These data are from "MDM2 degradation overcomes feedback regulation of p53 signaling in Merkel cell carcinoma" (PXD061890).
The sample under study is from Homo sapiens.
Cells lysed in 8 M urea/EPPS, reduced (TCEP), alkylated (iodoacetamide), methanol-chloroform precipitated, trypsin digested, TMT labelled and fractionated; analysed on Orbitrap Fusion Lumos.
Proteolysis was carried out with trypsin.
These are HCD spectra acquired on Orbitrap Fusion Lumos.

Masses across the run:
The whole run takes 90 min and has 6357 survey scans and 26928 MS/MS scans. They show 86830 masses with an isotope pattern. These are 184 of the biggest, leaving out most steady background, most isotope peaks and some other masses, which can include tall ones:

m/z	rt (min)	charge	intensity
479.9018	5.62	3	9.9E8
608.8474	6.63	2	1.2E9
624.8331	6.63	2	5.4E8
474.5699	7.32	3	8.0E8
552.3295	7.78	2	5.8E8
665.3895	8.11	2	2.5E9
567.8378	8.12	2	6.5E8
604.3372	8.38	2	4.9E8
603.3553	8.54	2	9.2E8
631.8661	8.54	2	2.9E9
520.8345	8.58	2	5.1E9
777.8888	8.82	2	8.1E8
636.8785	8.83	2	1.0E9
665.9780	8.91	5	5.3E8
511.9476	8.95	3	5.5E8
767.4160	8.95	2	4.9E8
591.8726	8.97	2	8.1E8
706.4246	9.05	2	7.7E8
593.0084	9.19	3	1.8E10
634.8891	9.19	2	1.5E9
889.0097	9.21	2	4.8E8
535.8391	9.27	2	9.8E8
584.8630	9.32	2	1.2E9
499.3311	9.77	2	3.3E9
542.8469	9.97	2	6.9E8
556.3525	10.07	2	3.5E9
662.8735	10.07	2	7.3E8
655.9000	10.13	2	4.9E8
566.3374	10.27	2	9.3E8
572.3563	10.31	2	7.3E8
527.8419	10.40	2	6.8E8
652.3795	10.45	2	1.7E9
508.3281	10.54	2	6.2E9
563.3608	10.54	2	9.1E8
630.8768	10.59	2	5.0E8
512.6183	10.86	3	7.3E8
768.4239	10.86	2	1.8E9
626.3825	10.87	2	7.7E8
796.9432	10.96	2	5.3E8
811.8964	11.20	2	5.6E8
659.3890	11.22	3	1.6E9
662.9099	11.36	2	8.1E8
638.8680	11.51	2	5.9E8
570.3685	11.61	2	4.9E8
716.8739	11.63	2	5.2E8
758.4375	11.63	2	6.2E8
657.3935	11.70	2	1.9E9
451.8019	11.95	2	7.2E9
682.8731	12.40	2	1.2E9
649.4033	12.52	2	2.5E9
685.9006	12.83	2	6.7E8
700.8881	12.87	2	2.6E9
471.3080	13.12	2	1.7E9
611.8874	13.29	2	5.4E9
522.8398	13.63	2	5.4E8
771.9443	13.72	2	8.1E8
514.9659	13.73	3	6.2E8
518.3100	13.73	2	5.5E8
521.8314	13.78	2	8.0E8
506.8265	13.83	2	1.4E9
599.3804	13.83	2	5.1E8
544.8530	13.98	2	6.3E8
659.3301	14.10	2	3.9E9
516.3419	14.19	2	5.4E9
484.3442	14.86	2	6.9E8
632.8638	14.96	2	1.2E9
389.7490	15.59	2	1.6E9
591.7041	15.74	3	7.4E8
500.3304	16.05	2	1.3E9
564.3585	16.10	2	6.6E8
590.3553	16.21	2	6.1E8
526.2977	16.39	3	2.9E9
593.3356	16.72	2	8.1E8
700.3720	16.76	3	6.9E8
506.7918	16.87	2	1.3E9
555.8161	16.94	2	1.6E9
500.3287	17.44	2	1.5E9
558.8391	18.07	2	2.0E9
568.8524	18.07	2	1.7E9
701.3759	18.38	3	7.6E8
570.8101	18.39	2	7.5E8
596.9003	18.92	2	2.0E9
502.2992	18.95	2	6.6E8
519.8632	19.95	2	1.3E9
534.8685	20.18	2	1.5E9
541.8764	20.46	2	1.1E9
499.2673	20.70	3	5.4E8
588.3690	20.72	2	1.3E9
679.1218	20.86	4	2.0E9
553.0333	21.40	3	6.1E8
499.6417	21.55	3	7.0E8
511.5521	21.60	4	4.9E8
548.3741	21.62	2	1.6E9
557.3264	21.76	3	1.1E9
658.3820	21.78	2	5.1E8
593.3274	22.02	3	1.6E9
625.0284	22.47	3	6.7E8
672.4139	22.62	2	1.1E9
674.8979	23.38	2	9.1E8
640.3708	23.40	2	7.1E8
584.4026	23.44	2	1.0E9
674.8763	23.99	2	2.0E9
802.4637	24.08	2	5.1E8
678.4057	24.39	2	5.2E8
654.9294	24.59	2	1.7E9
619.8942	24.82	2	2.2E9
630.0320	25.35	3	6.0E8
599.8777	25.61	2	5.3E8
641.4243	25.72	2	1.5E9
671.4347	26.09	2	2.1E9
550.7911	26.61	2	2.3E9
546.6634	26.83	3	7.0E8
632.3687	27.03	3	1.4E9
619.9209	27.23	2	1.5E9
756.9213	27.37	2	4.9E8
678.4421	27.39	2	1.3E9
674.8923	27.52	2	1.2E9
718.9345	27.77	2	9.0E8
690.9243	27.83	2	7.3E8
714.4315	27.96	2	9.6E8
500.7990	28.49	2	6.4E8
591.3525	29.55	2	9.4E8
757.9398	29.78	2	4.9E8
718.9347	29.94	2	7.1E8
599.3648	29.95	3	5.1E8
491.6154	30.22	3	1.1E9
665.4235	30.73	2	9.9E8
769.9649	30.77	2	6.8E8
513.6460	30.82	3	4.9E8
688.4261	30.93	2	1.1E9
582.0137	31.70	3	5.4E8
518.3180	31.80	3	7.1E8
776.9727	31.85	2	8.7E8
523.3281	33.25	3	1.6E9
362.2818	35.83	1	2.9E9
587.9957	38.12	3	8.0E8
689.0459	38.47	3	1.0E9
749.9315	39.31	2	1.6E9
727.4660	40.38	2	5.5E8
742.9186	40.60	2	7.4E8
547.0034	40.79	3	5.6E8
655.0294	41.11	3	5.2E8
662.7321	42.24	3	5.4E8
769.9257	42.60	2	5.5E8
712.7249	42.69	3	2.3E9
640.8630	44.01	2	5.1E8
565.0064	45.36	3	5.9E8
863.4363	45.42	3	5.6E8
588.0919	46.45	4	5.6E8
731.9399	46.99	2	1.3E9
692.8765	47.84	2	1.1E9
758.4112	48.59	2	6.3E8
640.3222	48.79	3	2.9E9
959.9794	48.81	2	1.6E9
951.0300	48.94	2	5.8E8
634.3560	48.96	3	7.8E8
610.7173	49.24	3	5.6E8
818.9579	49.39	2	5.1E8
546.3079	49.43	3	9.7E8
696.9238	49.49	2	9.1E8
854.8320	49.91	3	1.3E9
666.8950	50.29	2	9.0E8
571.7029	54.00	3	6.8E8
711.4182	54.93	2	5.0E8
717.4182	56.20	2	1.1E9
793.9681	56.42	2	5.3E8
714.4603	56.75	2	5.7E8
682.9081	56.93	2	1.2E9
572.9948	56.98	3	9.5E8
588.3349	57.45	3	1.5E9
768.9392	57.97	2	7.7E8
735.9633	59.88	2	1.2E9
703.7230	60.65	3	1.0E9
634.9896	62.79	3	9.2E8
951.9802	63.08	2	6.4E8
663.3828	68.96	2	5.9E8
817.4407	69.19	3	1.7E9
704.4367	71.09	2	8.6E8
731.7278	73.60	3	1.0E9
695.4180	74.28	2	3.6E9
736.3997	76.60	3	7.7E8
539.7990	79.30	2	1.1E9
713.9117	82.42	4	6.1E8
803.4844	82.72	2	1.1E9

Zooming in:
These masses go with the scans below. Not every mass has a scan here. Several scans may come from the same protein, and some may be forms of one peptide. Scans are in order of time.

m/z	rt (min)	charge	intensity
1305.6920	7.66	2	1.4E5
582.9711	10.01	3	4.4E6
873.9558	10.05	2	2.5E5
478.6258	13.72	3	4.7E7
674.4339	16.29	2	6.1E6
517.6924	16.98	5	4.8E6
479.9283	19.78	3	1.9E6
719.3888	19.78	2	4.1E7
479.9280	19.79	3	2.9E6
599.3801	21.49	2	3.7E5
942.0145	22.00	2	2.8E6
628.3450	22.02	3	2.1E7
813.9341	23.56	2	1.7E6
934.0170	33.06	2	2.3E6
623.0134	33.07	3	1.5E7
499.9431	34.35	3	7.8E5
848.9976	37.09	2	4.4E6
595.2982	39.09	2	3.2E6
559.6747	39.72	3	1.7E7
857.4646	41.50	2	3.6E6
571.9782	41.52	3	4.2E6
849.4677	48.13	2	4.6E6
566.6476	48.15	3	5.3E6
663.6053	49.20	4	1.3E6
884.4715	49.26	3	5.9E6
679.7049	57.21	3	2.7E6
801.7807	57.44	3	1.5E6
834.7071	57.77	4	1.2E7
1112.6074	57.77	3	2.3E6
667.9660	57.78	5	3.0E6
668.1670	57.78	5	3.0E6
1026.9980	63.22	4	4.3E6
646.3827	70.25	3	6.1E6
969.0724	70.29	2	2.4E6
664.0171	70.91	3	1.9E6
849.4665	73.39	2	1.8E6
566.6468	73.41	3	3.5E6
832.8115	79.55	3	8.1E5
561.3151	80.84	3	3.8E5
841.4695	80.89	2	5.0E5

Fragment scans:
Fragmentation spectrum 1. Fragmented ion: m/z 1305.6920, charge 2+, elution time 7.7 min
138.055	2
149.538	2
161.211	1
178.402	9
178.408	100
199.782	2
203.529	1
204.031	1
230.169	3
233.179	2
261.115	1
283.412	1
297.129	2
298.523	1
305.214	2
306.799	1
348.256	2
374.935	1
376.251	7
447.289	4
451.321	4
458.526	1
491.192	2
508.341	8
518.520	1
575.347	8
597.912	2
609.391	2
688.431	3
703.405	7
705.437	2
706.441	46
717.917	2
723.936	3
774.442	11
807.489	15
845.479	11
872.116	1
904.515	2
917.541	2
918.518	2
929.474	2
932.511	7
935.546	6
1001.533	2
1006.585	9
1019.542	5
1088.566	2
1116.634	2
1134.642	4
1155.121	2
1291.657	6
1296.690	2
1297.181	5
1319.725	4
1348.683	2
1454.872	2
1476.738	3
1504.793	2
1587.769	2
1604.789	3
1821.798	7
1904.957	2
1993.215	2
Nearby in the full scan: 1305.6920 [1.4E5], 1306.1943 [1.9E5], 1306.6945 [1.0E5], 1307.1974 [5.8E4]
Top candidate: (tmtpro)-AAQQAASSSGQGQQAQTPTGK(tmtpro), very high, 99%
Source protein: Casein kinase I isoform alpha (CSNK1A1, P48729)
Annotated peaks:
ion	m/z
y1	451.321
y2	508.341
y3	609.391
y4	706.441
y5	807.489
y6	935.546
y7	1006.585
y8	1134.642
y10	1319.725
y12	1504.793
b1	376.251
b2	447.289
b3	575.347
b4	703.405
b5	774.442
b6	845.479
b7	932.511
b8	1019.542
b11	1291.657
b12	1348.683
b13	1476.738
b14	1604.789
y4-H2O	688.431
y6-H2O	917.541
y6-NH3	918.518
y8-H2O	1116.634
b8-H2O	1001.533
b9-H2O	1088.566
b14-NH3	1587.769
a1	348.256
a7	904.515
precursor-H2O²⁺	1296.690
precursor-NH3²⁺	1297.181
intact tag	305.214

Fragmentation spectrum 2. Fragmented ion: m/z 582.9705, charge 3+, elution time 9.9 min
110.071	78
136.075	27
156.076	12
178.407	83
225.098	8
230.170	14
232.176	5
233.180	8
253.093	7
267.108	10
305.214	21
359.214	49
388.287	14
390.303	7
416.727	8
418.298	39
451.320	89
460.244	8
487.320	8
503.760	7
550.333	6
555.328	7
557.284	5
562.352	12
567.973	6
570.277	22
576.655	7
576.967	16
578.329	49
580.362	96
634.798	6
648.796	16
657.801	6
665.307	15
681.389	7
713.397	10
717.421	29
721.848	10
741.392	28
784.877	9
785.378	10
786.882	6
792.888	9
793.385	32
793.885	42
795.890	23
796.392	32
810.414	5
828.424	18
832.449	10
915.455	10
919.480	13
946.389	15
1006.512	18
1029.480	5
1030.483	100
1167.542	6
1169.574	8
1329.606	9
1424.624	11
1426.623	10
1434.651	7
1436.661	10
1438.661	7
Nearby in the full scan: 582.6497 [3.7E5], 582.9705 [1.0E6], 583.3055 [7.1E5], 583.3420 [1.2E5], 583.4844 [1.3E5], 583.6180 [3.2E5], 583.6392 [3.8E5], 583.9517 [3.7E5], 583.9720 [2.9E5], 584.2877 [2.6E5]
Top candidate: (tmtpro)-LC(cam)YSSDHEK(tmtpro), very high, 99%
Source protein: Glutathione S-transferase Mu 3 (GSTM3, P21266)
Annotated peaks:
ion	m/z
y1	451.320
y2	580.362
y3	717.421
y3²⁺	359.214
y4	832.449
y4²⁺	416.727
y5	919.480
y5²⁺	460.244
y6	1006.512
y6²⁺	503.760
y7	1169.574
y8	1329.606
y8²⁺	665.307
b1	418.298
b2	578.329
b3	741.392
b4	828.424
b5	915.455
b6	1030.483
b7	1167.542
b8²⁺	648.796
y2-H2O	562.352
b4-H2O	810.414
a1	390.303
a2	550.333
a3	713.397
precursor-H2O³⁺	576.967
DH-CO internal	225.098
DH internal	253.093
HE internal	267.108
immonium H	110.071
immonium Y	136.075
intact tag	305.214

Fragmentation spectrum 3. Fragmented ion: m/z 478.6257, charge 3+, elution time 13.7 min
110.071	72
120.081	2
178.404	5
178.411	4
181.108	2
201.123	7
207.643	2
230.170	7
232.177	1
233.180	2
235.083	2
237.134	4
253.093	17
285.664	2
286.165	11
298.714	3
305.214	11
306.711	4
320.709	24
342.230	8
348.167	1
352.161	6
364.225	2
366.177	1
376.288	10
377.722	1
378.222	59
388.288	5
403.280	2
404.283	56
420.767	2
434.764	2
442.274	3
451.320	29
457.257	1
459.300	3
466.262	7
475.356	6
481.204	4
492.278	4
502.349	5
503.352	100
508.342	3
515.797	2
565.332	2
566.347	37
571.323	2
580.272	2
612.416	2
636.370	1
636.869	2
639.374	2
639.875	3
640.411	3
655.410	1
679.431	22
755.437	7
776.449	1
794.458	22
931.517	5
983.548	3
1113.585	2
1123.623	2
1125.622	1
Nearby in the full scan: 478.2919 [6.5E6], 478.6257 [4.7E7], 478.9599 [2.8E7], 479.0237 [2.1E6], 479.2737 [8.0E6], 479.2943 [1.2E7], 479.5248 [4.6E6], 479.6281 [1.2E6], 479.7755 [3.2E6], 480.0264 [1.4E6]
Top candidate: (tmtpro)-VVHDLDK(tmtpro), very high, 99%
Source protein: Mitochondrial inner membrane protein OXA1L (OXA1L, Q15070)
Annotated peaks:
ion	m/z
y1	451.320
y2	566.347
y3	679.431
y4	794.458
y5	931.517
y5²⁺	466.262
y6²⁺	515.797
b1	404.283
b2	503.352
b3	640.411
b3²⁺	320.709
b4	755.437
b4²⁺	378.222
b5²⁺	434.764
b6	983.548
b6²⁺	492.278
y4-H2O	776.449
y5-H2O²⁺	457.257
a1	376.288
a2	475.356
a3	612.416
VH internal	237.134
HD internal	253.093
VHD internal	352.161
HDL internal	366.177
HDLD internal	481.204
immonium H	110.071
intact tag	305.214

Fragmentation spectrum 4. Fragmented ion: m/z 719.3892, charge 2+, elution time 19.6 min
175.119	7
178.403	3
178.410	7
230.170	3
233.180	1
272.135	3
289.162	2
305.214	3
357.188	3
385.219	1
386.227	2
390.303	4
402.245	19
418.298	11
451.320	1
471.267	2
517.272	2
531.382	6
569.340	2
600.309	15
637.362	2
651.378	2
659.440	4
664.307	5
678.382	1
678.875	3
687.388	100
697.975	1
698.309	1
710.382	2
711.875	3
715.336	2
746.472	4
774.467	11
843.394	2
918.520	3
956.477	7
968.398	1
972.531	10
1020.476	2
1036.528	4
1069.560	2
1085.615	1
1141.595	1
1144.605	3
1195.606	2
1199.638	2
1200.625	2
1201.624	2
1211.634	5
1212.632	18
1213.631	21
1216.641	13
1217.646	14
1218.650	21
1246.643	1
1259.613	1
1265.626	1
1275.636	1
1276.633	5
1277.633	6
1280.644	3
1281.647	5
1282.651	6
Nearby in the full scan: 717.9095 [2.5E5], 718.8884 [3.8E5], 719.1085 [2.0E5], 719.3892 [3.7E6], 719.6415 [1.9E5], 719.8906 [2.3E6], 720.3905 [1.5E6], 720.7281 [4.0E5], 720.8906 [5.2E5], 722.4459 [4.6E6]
Top candidate: (tmtpro)-LLQDM(ox)DINR, very high, 99%
Source protein: Lipopolysaccharide-responsive and beige-like anchor protein (LRBA, P50851)
Annotated peaks:
ion	m/z
y1	175.119
y2	289.162
y3	402.245
y4	517.272
y5	664.307
y8	1020.476
b1	418.298
b2	531.382
b3	659.440
b4	774.467
b6	1036.528
y2-NH3	272.135
y3-NH3	385.219
y5-CH4SO	600.309
y6-CH4SO	715.336
y7-CH4SO	843.394
y8-CH4SO	956.477
b6-CH4SO	972.531
b7-CH4SO	1085.615
a1	390.303
a4	746.472
precursor-CH4SO²⁺	687.388
precursor-H2O²⁺	710.382
intact tag	305.214

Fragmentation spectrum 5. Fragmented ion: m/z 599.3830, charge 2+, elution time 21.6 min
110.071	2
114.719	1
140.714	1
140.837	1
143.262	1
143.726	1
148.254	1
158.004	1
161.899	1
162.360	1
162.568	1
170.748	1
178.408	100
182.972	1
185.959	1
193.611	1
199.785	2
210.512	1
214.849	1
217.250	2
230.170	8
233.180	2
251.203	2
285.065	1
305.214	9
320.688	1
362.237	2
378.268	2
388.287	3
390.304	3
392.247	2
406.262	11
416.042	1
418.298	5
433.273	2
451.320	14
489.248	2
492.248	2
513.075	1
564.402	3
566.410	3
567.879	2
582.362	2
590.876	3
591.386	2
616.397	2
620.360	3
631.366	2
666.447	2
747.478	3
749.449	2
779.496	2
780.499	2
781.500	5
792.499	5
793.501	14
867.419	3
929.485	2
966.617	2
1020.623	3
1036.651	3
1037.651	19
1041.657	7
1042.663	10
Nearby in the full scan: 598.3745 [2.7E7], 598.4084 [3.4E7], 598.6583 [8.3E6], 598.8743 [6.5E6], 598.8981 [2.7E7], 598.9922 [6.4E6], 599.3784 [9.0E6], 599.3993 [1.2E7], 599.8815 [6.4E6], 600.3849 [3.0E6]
Top candidate: no peptide assigned

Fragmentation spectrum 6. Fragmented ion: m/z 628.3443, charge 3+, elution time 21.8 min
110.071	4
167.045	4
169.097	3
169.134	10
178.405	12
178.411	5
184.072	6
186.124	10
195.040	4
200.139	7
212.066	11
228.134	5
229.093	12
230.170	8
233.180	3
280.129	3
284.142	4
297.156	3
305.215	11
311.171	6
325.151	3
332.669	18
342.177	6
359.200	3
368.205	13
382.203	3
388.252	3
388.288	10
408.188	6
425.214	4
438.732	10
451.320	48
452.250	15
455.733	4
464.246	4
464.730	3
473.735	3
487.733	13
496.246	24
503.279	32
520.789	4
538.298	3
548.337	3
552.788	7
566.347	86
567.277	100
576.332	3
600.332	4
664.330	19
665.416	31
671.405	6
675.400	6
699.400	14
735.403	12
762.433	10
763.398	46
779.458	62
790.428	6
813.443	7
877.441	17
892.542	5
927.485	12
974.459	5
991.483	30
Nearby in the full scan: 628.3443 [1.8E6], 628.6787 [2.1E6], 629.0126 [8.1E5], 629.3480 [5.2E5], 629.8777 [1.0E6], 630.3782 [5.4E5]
Top candidate: (tmtpro)-M(ox)DPVNNINVDK(tmtpro), very high, 99%
Source protein: Lipopolysaccharide-responsive and beige-like anchor protein (LRBA, P50851)
Annotated peaks:
ion	m/z
y1	451.320
y2	566.347
y3	665.416
y4	779.458
y5	892.542
b1	452.250
b2	567.277
b3	664.330
b4	763.398
b5	877.441
b6	991.483
y2-H2O	548.337
y4-NH3	762.433
b2-CH4SO	503.279
b3-CH4SO	600.332
b4-CH4SO	699.400
b5-CH4SO	813.443
b6-CH4SO	927.485
b6-NH3	974.459
a4	735.403
NI-CO internal	200.139
NI internal	228.134
NN internal	229.093
PVN internal	311.171
NNI internal	342.177
PVNN internal	425.214
PVNNI internal	538.298
intact tag	305.215

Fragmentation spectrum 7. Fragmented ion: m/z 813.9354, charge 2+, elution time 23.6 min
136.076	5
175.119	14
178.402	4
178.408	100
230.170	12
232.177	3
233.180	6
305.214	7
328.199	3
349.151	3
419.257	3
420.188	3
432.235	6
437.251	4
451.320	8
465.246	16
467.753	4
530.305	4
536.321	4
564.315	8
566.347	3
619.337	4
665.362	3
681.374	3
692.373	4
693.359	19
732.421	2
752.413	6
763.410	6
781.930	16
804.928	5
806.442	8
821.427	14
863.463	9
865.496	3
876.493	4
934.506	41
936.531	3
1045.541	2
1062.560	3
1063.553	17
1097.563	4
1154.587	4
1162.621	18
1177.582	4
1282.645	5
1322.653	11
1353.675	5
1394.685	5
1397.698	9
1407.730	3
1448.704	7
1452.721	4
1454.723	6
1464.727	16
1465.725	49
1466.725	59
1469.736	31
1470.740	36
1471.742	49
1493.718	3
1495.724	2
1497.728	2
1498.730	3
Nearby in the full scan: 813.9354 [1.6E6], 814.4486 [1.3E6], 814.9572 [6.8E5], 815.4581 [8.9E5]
Top candidate: (tmtpro)-C(cam)VELGAYGQAVR, very high, 99%
Source protein: Vacuolar protein sorting-associated protein 51 homolog (VPS51, Q9UID3)
Annotated peaks:
ion	m/z
y1	175.119
y5	530.305
y8	821.427
y10	1063.553
y11	1162.621
b1	465.246
b2	564.315
b3	693.359
b4	806.442
b5	863.463
b6	934.506
b7	1097.563
b8	1154.587
b9	1282.645
b10	1353.675
y3-NH3	328.199
y10-H2O	1045.541
a1	437.251
a2	536.321
a3	665.362
precursor-H2O²⁺	804.928
YGQ internal	349.151
AYGQ internal	420.188
immonium Y	136.076
intact tag	305.214
Apparently also in the isolation window: (tmtpro)-NC(cam)LALADDK(tmtpro) (2+), giving y1 451.320, y2 566.347, y3 681.374, b3 692.373, y4 752.413, b4 763.410, y5 865.496, b5 876.493, y6 936.531, b7 1062.560, b8 1177.582

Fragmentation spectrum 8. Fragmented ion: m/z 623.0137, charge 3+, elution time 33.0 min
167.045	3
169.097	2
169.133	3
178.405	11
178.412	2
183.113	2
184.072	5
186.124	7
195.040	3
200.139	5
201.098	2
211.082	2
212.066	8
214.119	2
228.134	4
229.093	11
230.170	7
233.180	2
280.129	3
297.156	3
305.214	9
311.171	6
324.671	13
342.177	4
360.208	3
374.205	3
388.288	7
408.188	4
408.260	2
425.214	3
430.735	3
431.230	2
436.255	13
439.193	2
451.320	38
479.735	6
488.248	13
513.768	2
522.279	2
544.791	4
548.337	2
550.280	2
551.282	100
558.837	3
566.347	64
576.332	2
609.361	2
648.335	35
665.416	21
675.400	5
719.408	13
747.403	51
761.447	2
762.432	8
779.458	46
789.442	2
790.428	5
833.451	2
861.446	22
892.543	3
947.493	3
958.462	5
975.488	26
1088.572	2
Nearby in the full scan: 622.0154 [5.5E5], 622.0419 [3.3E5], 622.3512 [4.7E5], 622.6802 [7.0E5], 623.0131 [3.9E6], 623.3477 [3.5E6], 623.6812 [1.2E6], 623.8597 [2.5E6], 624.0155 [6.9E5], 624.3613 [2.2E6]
Relative to scan 6, the neutral mass is about 15.99 Da lighter. Shared peaks include that scan's y1, y2, y3, y4 and y5. Moved by the same mass: scan 6's b1 to 436.255, b2 to 551.282, b3 to 648.335, b4 to 747.403, b5 to 861.446.
Top candidate: (tmtpro)-MDPVNNINVDK(tmtpro), very high, 99%
Source protein: Lipopolysaccharide-responsive and beige-like anchor protein (LRBA, P50851)
Annotated peaks:
ion	m/z
y1	451.320
y2	566.347
y3	665.416
y4	779.458
y5	892.543
b1	436.255
b2	551.282
b3	648.335
b4	747.403
b5	861.446
b6	975.488
b7	1088.572
y2-H2O	548.337
y4-H2O	761.447
y4-NH3	762.432
b6-NH3	958.462
a1	408.260
a4	719.408
a5	833.451
a6	947.493
VN-CO internal	186.124
NI-CO internal	200.139
NN-CO internal	201.098
VN internal	214.119
NI internal	228.134
NN internal	229.093
PVN internal	311.171
NNI internal	342.177
PVNN internal	425.214
intact tag	305.214

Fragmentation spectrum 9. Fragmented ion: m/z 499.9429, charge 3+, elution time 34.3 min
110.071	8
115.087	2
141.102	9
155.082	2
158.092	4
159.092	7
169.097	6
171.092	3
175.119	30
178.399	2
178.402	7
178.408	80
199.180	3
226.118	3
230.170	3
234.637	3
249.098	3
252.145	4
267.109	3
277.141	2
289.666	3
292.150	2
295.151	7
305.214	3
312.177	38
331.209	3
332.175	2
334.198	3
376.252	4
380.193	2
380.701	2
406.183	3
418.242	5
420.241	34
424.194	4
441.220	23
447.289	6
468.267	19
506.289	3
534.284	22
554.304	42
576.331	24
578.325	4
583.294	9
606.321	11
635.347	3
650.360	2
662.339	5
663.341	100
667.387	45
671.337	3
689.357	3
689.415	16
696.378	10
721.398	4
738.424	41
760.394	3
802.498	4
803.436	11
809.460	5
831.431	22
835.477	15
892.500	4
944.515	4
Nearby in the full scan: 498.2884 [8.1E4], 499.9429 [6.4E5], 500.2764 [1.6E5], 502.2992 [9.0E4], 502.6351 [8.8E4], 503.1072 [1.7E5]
Top candidate: (tmtpro)-DWGPALLEHR, very high, 99%
Source protein: Sodium- and chloride-dependent glycine transporter 1 (SLC6A9, P48067)
Annotated peaks:
ion	m/z
y1	175.119
y2	312.177
y3	441.220
y4	554.304
y5	667.387
y5²⁺	334.198
y6	738.424
y7	835.477
y7²⁺	418.242
y8	892.500
b1	420.241
b2	606.321
b3	663.341
b4	760.394
b5	831.431
b6	944.515
y1-NH3	158.092
y2-NH3	295.151
y3-NH3	424.194
y5-NH3	650.360
y6-NH3	721.398
a2	578.325
a3	635.347
a5	803.436
PA-CO internal	141.102
GP internal	155.082
PA internal	169.097
GPA internal	226.118
EH-H2O internal	249.098
EH internal	267.109
LEH internal	380.193
immonium H	110.071
immonium W	159.092
intact tag	305.214

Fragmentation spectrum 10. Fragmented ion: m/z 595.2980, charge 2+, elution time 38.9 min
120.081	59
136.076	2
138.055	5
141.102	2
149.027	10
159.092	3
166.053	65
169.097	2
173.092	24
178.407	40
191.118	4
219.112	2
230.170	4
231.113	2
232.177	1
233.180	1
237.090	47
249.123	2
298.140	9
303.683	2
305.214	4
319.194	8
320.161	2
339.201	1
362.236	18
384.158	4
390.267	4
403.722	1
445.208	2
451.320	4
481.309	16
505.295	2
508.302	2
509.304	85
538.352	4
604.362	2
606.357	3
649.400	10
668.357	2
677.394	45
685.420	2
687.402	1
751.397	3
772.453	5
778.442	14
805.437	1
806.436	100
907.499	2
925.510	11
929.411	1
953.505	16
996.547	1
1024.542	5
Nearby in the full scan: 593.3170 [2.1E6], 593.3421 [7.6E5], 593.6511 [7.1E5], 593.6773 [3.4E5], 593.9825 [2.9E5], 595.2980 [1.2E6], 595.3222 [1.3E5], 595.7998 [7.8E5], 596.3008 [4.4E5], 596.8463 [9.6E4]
Top candidate: (tmtpro)-GFPAEFAM(ox), very high, 99%
Source protein: Casein kinase I isoform alpha (CSNK1A1, P48729) (or a close relative)
Annotated peaks:
ion	m/z
y1	166.053
y2	237.090
y3	384.158
b1	362.236
b2	509.304
b3	606.357
b4	677.394
b5	806.436
b6	953.505
b7	1024.542
y2-CH4SO	173.092
y3-CH4SO	320.161
a2	481.309
a4	649.400
a5	778.442
a6	925.510
a7	996.547
PA-CO internal	141.102
PA internal	169.097
FA-CO internal	191.118
FA internal	219.112
PAE internal	298.140
FPAE internal	445.208
immonium F	120.081
intact tag	305.214

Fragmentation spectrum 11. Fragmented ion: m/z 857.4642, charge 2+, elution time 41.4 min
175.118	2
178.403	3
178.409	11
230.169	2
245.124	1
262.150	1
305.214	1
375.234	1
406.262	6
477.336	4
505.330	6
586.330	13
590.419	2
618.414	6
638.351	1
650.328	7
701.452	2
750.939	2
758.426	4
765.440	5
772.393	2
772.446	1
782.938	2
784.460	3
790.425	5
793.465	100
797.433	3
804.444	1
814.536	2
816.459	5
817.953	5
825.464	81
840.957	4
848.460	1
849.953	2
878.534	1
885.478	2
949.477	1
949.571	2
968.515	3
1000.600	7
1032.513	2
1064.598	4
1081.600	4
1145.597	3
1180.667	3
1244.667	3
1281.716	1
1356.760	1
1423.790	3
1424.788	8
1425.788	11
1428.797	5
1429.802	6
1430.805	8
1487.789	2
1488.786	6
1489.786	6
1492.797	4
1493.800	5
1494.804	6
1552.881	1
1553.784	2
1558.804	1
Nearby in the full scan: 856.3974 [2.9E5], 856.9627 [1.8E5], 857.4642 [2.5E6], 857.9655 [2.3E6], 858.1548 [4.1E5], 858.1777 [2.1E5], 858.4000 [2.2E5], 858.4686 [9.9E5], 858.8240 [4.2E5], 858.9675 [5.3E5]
Top candidate: (tmtpro)-TVLM(ox)LADQM(ox)ISR, high, 90%
Source protein: Casein kinase I isoform alpha (CSNK1A1, P48729) (or a close relative)
Annotated peaks:
ion	m/z
y1	175.118
y2	262.150
y3	375.234
y5	650.328
y8	949.477
b1	406.262
b2	505.330
b3	618.414
b5	878.534
b6	949.571
b7	1064.598
y2-NH3	245.124
y5-CH4SO	586.330
y7-CH4SO	772.393
y8-CH4SO	885.478
y9-CH4SO	1032.513
y10-CH4SO	1145.597
y11-CH4SO	1244.667
b4-CH4SO	701.452
b5-CH4SO	814.536
b7-CH4SO	1000.600
a2	477.336
a3	590.419
precursor-CH4SO²⁺	825.464
precursor-H2O²⁺	848.460
intact tag	305.214

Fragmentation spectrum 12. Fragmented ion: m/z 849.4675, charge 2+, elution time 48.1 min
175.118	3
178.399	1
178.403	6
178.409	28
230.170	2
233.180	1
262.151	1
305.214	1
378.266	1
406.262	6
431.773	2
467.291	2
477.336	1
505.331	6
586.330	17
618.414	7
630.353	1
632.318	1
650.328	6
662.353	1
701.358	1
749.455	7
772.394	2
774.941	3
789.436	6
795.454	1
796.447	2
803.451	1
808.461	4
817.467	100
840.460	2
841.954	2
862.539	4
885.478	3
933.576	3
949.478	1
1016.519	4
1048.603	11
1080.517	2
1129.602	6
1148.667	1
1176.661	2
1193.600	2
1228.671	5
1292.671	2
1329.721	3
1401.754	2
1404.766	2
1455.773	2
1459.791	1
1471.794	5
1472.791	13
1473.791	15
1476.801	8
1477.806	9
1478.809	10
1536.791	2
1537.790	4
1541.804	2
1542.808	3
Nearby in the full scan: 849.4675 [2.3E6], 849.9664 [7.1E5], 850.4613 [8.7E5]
Against scan 11, this peptide measures about 15.99 Da lighter. Shared peaks include that scan's b1, b2, b3, y1, y2, y5 and y8. Shifted by that mass: that scan's b5 to 862.539, b6 to 933.576, b7 to 1048.603.
Top candidate: (tmtpro)-TVLMLADQM(ox)ISR, very high, 99%
Source protein: Casein kinase I isoform alpha (CSNK1A1, P48729) (or a close relative)
Annotated peaks:
ion	m/z
y1	175.118
y2	262.151
y5	650.328
y8	949.478
y9	1080.517
y10	1193.600
y11	1292.671
b1	406.262
b2	505.331
b3	618.414
b4	749.455
b5	862.539
b6	933.576
b7	1048.603
b8	1176.661
y5-CH4SO	586.330
y5-H2O	632.318
y6-CH4SO	701.358
y7-CH4SO	772.394
y8-CH4SO	885.478
y9-CH4SO	1016.519
y10-CH4SO	1129.602
y11-CH4SO	1228.671
a1	378.266
a2	477.336
a8	1148.667
precursor-CH4SO²⁺	817.467
precursor-H2O²⁺	840.460
intact tag	305.214

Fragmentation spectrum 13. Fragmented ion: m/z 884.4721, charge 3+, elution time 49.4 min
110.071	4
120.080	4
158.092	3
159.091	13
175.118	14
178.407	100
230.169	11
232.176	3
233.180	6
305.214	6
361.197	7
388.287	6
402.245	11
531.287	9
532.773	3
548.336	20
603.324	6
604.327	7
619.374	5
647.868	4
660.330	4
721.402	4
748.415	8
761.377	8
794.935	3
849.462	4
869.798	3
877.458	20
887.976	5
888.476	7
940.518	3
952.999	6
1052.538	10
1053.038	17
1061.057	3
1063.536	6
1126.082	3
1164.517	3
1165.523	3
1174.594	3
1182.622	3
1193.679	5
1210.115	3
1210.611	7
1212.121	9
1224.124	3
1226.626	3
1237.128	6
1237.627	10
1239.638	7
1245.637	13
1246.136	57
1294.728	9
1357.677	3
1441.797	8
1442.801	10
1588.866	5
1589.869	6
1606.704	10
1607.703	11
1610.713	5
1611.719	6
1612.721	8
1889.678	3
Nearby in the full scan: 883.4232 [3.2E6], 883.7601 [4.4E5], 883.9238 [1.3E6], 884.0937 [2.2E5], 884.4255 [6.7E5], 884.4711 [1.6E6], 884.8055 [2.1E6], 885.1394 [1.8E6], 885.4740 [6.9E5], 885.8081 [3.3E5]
Top candidate: K(tmtpro)DAEEWFFTK(tmtpro)TEELNR, high, 95%
Source protein: Keratin, type I cytoskeletal 14 (KRT14, P02533) (or a close relative)
Annotated peaks:
ion	m/z
y1	175.118
y3	402.245
y4	531.287
y5	660.330
y6	761.377
y7	1193.679
y8	1294.728
y8²⁺	647.868
y9	1441.797
y9²⁺	721.402
y10	1588.866
y10²⁺	794.935
y11²⁺	887.976
y14²⁺	1052.538
b2	548.336
b3	619.374
b4	748.415
b5	877.458
b6	1063.536
b7	1210.611
b8	1357.677
b12²⁺	1061.057
y1-NH3	158.092
a5	849.462
immonium F	120.080
immonium W	159.091
intact tag	305.214
y11²⁺ iso1	888.476
y14²⁺ iso1	1053.038
y9 iso1	1442.801
y10 iso1	1589.869

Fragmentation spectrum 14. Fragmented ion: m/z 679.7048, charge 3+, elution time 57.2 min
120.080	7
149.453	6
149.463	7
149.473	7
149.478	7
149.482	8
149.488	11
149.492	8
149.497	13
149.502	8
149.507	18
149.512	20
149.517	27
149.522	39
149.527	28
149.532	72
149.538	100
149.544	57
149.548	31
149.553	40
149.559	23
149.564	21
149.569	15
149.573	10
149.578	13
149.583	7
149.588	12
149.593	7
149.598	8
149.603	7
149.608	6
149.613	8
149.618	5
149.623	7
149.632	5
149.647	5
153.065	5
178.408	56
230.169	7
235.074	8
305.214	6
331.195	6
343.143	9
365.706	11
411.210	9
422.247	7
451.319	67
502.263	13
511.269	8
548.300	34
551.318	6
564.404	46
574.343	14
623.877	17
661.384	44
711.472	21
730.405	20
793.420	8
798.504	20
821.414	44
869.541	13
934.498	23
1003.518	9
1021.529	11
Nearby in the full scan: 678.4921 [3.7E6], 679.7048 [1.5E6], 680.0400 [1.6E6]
Top candidate: (tmtpro)-GGELC(cam)LSM(ox)ASFLK(tmtpro), very high, 99%
Source protein: Acyl-coenzyme A thioesterase 1 (ACOT1, Q86TX2) (or a close relative)
Annotated peaks:
ion	m/z
y1	451.319
y2	564.404
y3	711.472
y4	798.504
y5	869.541
b3	548.300
b4	661.384
b5	821.414
b6	934.498
b7	1021.529
b7-H2O	1003.518
a5	793.420
immonium F	120.080
intact tag	305.214

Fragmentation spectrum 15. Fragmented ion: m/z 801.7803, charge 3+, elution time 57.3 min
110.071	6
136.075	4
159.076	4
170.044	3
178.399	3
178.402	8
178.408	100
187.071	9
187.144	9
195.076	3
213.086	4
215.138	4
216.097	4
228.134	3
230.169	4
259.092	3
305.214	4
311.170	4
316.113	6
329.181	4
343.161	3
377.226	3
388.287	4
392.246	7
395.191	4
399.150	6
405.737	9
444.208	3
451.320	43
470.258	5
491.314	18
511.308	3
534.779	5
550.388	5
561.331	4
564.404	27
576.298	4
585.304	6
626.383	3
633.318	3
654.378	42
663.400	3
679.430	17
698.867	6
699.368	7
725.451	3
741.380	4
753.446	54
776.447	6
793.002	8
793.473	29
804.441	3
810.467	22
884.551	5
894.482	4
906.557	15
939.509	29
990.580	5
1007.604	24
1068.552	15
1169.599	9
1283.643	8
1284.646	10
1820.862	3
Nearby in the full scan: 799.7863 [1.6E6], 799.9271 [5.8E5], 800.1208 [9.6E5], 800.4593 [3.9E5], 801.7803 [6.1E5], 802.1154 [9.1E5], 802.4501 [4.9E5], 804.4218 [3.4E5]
Top candidate: (tmtpro)-SVYVGEETNITLNDLK(tmtpro), very high, 99%
Source protein: Fibronectin type-III domain-containing protein 3A (FNDC3A, Q9Y2H6)
Annotated peaks:
ion	m/z
y1	451.320
y2	564.404
y3	679.430
y4	793.473
y5	906.557
y6	1007.604
b1	392.246
b2	491.314
b3	654.378
b4	753.446
b5	810.467
b6	939.509
b7	1068.552
b8	1169.599
b9	1283.643
y4-NH3	776.447
y6-NH3	990.580
a3	626.383
a4	725.451
GE-CO internal	159.076
GE internal	187.071
IT-CO internal	187.144
IT internal	215.138
TN internal	216.097
NI internal	228.134
EE internal	259.092
TNI-H2O internal	311.170
GEE internal	316.113
TNI internal	329.181
LND internal	343.161
TLND internal	444.208
immonium Y	136.075
intact tag	305.214
b9 iso1	1284.646

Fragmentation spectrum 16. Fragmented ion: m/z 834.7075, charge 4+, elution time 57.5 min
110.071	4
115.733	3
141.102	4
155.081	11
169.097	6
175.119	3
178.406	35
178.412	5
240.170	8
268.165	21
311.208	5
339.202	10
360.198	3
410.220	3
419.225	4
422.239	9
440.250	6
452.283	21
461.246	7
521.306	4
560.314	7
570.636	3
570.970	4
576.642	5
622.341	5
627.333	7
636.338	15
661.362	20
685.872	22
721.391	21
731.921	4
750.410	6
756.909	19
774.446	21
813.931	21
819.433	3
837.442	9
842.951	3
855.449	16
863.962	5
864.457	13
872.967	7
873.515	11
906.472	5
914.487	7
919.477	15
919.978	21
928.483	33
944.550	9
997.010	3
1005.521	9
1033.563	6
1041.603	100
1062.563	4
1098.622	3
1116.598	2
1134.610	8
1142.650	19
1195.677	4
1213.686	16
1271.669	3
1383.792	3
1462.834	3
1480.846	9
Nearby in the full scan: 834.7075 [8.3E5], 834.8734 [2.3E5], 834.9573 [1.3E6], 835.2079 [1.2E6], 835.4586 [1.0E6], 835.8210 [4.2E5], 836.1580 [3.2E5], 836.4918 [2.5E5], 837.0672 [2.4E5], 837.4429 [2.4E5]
Top candidate: (tmtpro)-FPSNSPVTHVAANTQPGLATPAVITVTANR, very high, 99%
Source protein: Lipopolysaccharide-responsive and beige-like anchor protein (LRBA, P50851)
Annotated peaks:
ion	m/z
y1	175.119
y3	360.198
y4	461.246
y5	560.314
y6	661.362
y7	774.446
y8	873.515
y9	944.550
y10	1041.603
y10²⁺	521.306
y11	1142.650
y12	1213.686
y14	1383.792
y15	1480.846
b1	452.283
b4	750.410
b5	837.442
b7	1033.563
b8	1134.610
b9	1271.669
b9²⁺	636.338
b10²⁺	685.872
b11²⁺	721.391
b12²⁺	756.909
b13²⁺	813.931
b14²⁺	864.457
b15²⁺	928.483
b17²⁺	1005.521
y12-H2O	1195.677
y15-H2O	1462.834
y15-H2O²⁺	731.921
b5-H2O	819.433
b8-H2O	1116.598
b9-H2O²⁺	627.333
b14-H2O²⁺	855.449
b15-H2O²⁺	919.477
b15-NH3²⁺	919.978
b17-NH3²⁺	997.010
PA-CO internal	141.102
PG internal	155.081
PA internal	169.097
PGL internal	268.165
PGLA internal	339.202
PGLAT internal	440.250
immonium H	110.071

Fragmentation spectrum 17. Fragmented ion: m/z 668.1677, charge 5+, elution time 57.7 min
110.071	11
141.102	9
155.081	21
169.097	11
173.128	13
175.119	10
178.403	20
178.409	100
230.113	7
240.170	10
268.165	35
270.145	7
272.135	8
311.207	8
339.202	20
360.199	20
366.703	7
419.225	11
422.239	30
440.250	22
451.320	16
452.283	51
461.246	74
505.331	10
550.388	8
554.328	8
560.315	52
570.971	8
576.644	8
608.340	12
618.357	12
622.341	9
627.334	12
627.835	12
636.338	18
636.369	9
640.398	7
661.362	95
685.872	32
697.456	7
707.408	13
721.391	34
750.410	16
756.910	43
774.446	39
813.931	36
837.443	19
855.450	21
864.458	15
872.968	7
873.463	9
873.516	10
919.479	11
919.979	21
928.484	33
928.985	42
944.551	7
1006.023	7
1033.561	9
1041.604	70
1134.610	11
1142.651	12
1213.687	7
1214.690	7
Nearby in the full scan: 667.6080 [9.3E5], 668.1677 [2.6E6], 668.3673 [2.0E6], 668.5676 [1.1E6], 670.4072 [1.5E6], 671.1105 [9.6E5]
Top candidate: (tmtpro)-FPSNSPVTHVAANTQPGLATPAVITVTANR as its M+1 isotope, very high, 99%
Source protein: Lipopolysaccharide-responsive and beige-like anchor protein (LRBA, P50851)
Annotated peaks:
ion	m/z
y1	175.119
y3	360.199
y4	461.246
y5	560.315
y6	661.362
y7	774.446
y8	873.516
y9	944.551
y10	1041.604
y11	1142.651
y12	1213.687
b1	452.283
b3	636.369
b4	750.410
b5	837.443
b7	1033.561
b8	1134.610
b9²⁺	636.338
b10²⁺	685.872
b11²⁺	721.391
b12²⁺	756.910
b13²⁺	813.931
b14²⁺	864.458
b15²⁺	928.484
y2-NH3	272.135
b3-H2O	618.357
b9-H2O²⁺	627.334
b14-H2O²⁺	855.450
b15-H2O²⁺	919.479
b15-NH3²⁺	919.979
PA-CO internal	141.102
PG internal	155.081
PA internal	169.097
TQ internal	230.113
PGL internal	268.165
ATP internal	270.145
PGLA internal	339.202
PGLAT internal	440.250
immonium H	110.071
b9-H2O²⁺ iso1	627.835
b15²⁺ iso1	928.985
y12 iso1	1214.690

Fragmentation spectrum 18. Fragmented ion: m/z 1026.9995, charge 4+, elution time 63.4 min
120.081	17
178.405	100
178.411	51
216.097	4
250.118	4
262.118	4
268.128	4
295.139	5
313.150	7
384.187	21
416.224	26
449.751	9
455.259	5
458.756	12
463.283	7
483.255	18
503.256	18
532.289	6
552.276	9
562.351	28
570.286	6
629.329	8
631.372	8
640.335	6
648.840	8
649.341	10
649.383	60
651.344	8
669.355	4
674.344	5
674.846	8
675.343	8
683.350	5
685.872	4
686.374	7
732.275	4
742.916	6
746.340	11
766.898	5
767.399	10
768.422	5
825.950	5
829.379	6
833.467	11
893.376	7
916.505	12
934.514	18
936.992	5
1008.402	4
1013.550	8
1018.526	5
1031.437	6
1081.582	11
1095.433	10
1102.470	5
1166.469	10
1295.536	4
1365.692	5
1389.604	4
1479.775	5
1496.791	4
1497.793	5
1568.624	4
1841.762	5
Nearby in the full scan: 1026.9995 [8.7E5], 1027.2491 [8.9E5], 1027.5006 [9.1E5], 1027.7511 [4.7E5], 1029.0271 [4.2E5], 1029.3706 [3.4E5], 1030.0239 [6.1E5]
Top candidate: (tmtpro)-SAVSPSTFNTSIPTNAVSVVSSVDSAQASDM(ox)GGESPGSR as its M+1 isotope, high, 90%
Source protein: Lipopolysaccharide-responsive and beige-like anchor protein (LRBA, P50851)
Annotated peaks:
ion	m/z
y4	416.224
y5	503.256
y8	746.340
y9	893.376
y10	1008.402
y11	1095.433
y12	1166.469
b2	463.283
b3	562.351
b4	649.383
b6	833.467
b7	934.514
b8	1081.582
b12	1496.791
y9-CH4SO	829.379
y11-CH4SO	1031.437
y12-CH4SO	1102.470
b4-H2O	631.372
b7-H2O	916.505
b11-H2O	1365.692
PTN-H2O internal	295.139
PTN internal	313.150
PTNA internal	384.187
PTNAV internal	483.255
PTNAVS internal	570.286
immonium F	120.081
b12 iso1	1497.793

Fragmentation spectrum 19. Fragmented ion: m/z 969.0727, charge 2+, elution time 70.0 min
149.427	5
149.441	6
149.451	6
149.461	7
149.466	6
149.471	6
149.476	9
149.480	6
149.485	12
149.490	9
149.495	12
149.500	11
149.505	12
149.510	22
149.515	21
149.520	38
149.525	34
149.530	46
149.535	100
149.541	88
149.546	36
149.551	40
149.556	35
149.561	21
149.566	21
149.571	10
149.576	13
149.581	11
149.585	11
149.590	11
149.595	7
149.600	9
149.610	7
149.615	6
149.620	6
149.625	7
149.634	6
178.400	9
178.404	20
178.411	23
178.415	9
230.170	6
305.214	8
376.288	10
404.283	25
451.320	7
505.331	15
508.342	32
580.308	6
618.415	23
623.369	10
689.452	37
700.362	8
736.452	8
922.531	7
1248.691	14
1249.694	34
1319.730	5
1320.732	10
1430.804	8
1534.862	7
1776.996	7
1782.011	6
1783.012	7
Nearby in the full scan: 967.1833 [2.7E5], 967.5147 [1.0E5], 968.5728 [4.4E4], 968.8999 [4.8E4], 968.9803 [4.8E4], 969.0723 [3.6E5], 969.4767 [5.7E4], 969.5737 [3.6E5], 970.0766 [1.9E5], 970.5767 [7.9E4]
Top candidate: (tmtpro)-VTLAPTQWLDGK(tmtpro), very high, 99%
Source protein: Peptidyl-prolyl cis-trans isomerase-like 1 (PPIL1, Q9Y3C6)
Annotated peaks:
ion	m/z
y1	451.320
y2	508.342
y3	623.369
y4	736.452
y5	922.531
y8	1248.691
y9	1319.730
b1	404.283
b2	505.331
b3	618.415
b4	689.452
a1	376.288
intact tag	305.214

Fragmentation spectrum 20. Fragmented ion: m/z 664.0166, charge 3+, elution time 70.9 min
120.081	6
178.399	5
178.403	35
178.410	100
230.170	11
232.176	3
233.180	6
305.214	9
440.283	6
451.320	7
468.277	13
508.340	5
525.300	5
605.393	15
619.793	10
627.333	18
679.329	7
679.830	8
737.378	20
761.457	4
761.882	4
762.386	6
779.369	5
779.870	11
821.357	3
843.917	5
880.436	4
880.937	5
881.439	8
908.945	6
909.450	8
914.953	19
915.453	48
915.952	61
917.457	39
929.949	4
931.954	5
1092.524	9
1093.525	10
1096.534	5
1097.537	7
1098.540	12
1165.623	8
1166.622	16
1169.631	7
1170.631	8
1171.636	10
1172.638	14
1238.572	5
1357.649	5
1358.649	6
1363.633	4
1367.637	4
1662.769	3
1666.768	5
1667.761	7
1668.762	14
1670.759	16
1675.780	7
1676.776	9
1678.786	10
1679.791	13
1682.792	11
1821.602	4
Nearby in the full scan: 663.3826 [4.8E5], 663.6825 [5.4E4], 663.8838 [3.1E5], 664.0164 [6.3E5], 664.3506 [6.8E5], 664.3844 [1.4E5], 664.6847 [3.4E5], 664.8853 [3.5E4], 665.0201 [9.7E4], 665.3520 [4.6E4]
Top candidate: unassigned

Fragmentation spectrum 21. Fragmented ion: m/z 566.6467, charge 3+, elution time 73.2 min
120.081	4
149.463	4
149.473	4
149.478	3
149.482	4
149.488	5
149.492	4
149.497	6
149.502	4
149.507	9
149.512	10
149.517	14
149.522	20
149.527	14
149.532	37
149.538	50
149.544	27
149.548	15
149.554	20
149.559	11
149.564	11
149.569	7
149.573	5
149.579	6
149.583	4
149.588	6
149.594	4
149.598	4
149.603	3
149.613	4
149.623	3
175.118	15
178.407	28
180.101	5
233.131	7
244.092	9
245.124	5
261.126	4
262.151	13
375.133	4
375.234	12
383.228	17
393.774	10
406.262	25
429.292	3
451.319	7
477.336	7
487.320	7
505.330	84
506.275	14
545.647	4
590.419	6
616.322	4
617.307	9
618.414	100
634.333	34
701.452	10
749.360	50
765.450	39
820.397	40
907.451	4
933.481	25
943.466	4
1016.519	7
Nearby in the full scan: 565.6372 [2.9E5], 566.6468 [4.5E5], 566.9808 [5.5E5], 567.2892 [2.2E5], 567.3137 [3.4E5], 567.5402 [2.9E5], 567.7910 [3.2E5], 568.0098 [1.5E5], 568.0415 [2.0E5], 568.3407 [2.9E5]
The same neutral mass as scan 12, at another charge, but 25 min later. A modification may sit on another residue here, which would move the fragments between the two sites. The peaks in common include scan 12's b1, b2, b3, y1 and y2.
Top candidate: (tmtpro)-TVLM(ox)LADQMISR, very high, 99%
Source protein: Casein kinase I isoform alpha (CSNK1A1, P48729) (or a close relative)
Annotated peaks:
ion	m/z
y1	175.118
y2	262.151
y3	375.234
y4	506.275
y5	634.333
y6	749.360
y7	820.397
y8	933.481
b1	406.262
b2	505.330
b3	618.414
b4	765.450
y2-NH3	245.124
y5-H2O	616.322
y5-NH3	617.307
y9-CH4SO	1016.519
b2-H2O	487.320
b4-CH4SO	701.452
a2	477.336
a3	590.419
LM(ox)-CO internal	233.131
DQ internal	244.092
LM(ox) internal	261.126
DQM internal	375.133

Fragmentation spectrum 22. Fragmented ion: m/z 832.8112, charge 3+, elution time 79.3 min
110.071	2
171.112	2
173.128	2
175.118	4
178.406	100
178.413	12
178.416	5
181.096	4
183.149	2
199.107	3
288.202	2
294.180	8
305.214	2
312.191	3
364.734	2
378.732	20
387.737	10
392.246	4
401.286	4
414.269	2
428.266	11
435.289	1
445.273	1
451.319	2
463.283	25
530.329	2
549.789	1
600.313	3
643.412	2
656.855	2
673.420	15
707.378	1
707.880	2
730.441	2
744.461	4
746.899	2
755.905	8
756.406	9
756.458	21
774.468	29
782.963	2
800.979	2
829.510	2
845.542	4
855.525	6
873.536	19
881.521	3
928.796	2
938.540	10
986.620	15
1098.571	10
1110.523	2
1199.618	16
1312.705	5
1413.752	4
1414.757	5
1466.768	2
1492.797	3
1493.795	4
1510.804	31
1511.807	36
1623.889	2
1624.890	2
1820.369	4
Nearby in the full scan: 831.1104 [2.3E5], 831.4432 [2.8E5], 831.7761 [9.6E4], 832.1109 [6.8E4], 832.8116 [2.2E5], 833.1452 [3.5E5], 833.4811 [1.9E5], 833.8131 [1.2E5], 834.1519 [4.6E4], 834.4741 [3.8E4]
Top candidate: (tmtpro)-SAPLTVLPTITC(cam)GHTIEILR, very high, 99%
Source protein: Cystathionine beta-synthase (CBS, P35520)
Annotated peaks:
ion	m/z
y1	175.118
y2	288.202
y3	401.286
y4	530.329
y5	643.412
y6	744.461
y7	881.521
y8	938.540
y9	1098.571
y9²⁺	549.789
y10	1199.618
y10²⁺	600.313
y11	1312.705
y11²⁺	656.855
y12	1413.752
y12²⁺	707.378
y13	1510.804
y13²⁺	755.905
y14	1623.889
b1	392.246
b2	463.283
b4	673.420
b5	774.468
b6	873.536
b7	986.620
y13-H2O	1492.797
y13-H2O²⁺	746.899
b2-H2O	445.273
b5-H2O	756.458
b6-H2O	855.525
a2	435.289
a6	845.542
PT-CO internal	171.112
PT-H2O internal	181.096
PT internal	199.107
PLT-H2O internal	294.180
PLT internal	312.191
immonium H	110.071
intact tag	305.214
y12²⁺ iso1	707.880
y13²⁺ iso1	756.406
y12 iso1	1414.757
y13-H2O iso1	1493.795
y13 iso1	1511.807
y14 iso1	1624.890

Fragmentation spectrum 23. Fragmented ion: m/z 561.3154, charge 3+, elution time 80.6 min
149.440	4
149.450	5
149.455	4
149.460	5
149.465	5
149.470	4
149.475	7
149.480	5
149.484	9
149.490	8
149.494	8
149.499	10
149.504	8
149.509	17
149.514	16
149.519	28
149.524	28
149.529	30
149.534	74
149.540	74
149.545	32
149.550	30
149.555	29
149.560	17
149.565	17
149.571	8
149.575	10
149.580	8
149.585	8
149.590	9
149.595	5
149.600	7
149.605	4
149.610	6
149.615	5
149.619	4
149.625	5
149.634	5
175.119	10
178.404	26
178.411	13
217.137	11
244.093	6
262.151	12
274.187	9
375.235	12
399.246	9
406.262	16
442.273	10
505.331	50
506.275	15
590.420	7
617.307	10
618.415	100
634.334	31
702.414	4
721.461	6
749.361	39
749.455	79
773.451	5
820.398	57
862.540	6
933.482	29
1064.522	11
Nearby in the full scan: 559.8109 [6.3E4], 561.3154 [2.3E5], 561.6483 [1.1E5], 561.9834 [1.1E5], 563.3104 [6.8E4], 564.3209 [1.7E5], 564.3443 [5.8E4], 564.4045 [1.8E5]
Against scan 21, this peptide measures about 15.99 Da lighter. Recurring here: that scan's y1, y2, y3, y4, y5, y6, y7 and y8. Moved by the same mass: scan 21's b4 to 749.455.
Top candidate: (tmtpro)-TVLMLADQMISR, very high, 99%
Source protein: Casein kinase I isoform alpha (CSNK1A1, P48729) (or a close relative)
Annotated peaks:
ion	m/z
y1	175.119
y2	262.151
y3	375.235
y4	506.275
y5	634.334
y6	749.361
y7	820.398
y8	933.482
y9	1064.522
b1	406.262
b2	505.331
b3	618.415
b4	749.455
b5	862.540
y5-NH3	617.307
a3	590.420
a4	721.461
DQ internal	244.093

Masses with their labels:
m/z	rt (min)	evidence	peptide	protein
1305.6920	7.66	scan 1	(tmtpro)-AAQQAASSSGQGQQAQTPTGK(tmtpro)	CSNK1A1
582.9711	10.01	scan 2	(tmtpro)-LC(cam)YSSDHEK(tmtpro)	GSTM3
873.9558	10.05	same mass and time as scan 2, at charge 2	(tmtpro)-LC(cam)YSSDHEK(tmtpro)	GSTM3
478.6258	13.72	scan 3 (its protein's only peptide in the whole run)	(tmtpro)-VVHDLDK(tmtpro)	OXA1L (rests on one peptide)
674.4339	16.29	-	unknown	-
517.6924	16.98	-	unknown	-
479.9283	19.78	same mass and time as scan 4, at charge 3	(tmtpro)-LLQDM(ox)DINR	LRBA
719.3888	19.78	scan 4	(tmtpro)-LLQDM(ox)DINR	LRBA
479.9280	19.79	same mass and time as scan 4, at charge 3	(tmtpro)-LLQDM(ox)DINR	LRBA
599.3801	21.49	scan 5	unknown	-
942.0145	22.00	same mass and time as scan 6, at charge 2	(tmtpro)-M(ox)DPVNNINVDK(tmtpro)	LRBA
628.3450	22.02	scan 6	(tmtpro)-M(ox)DPVNNINVDK(tmtpro)	LRBA
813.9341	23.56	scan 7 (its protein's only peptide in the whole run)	(tmtpro)-C(cam)VELGAYGQAVR	VPS51 (rests on one peptide)
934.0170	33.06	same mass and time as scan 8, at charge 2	(tmtpro)-MDPVNNINVDK(tmtpro)	LRBA
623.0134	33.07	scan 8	(tmtpro)-MDPVNNINVDK(tmtpro)	LRBA
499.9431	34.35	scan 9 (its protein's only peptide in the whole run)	(tmtpro)-DWGPALLEHR	SLC6A9 (rests on one peptide)
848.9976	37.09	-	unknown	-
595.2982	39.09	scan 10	(tmtpro)-GFPAEFAM(ox)	CSNK1A1 (or a close relative)
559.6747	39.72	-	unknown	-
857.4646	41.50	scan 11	(tmtpro)-TVLM(ox)LADQM(ox)ISR	CSNK1A1 (or a close relative)
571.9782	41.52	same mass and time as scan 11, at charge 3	(tmtpro)-TVLM(ox)LADQM(ox)ISR	CSNK1A1 (or a close relative)
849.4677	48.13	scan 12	(tmtpro)-TVLMLADQM(ox)ISR	CSNK1A1 (or a close relative)
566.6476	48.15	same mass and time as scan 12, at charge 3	(tmtpro)-TVLMLADQM(ox)ISR	CSNK1A1 (or a close relative)
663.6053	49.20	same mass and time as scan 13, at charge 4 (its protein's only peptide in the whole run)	K(tmtpro)DAEEWFFTK(tmtpro)TEELNR	KRT14 (or a close relative) (rests on one peptide)
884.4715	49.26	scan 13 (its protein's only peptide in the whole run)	K(tmtpro)DAEEWFFTK(tmtpro)TEELNR	KRT14 (or a close relative) (rests on one peptide)
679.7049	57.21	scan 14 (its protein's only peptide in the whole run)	(tmtpro)-GGELC(cam)LSM(ox)ASFLK(tmtpro)	ACOT1 (or a close relative) (rests on one peptide)
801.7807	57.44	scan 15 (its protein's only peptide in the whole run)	(tmtpro)-SVYVGEETNITLNDLK(tmtpro)	FNDC3A (rests on one peptide)
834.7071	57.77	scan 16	(tmtpro)-FPSNSPVTHVAANTQPGLATPAVITVTANR	LRBA
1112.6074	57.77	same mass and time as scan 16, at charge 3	(tmtpro)-FPSNSPVTHVAANTQPGLATPAVITVTANR	LRBA
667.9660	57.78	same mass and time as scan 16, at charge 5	(tmtpro)-FPSNSPVTHVAANTQPGLATPAVITVTANR	LRBA
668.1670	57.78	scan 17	(tmtpro)-FPSNSPVTHVAANTQPGLATPAVITVTANR as its M+1 isotope	LRBA
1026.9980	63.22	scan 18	(tmtpro)-SAVSPSTFNTSIPTNAVSVVSSVDSAQASDM(ox)GGESPGSR as its M+1 isotope	LRBA
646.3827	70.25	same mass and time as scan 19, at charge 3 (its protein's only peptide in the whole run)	(tmtpro)-VTLAPTQWLDGK(tmtpro)	PPIL1 (rests on one peptide)
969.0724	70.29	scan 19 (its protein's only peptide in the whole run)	(tmtpro)-VTLAPTQWLDGK(tmtpro)	PPIL1 (rests on one peptide)
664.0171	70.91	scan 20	unknown	-
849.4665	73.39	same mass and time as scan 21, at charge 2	(tmtpro)-TVLM(ox)LADQMISR	CSNK1A1 (or a close relative)
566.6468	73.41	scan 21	(tmtpro)-TVLM(ox)LADQMISR	CSNK1A1 (or a close relative)
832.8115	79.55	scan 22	(tmtpro)-SAPLTVLPTITC(cam)GHTIEILR	CBS
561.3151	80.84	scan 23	(tmtpro)-TVLMLADQMISR	CSNK1A1 (or a close relative)
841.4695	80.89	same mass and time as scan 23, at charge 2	(tmtpro)-TVLMLADQMISR	CSNK1A1 (or a close relative)

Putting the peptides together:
- Scans 1, 10, 11, 12, 21 and 23: 3 peptides of Casein kinase I isoform alpha (CSNK1A1, P48729). These scans cover residues 112-123, 251-258 and 305-325 of its 337 residues. 2 of the peptides could also come from a close relative.
- Scans 4, 6, 8, 16, 17 and 18: 4 peptides of Lipopolysaccharide-responsive and beige-like anchor protein (LRBA, P50851). These scans cover residues 239-249, 1506-1514, 1733-1771 and 2514-2543 of its 2863 residues.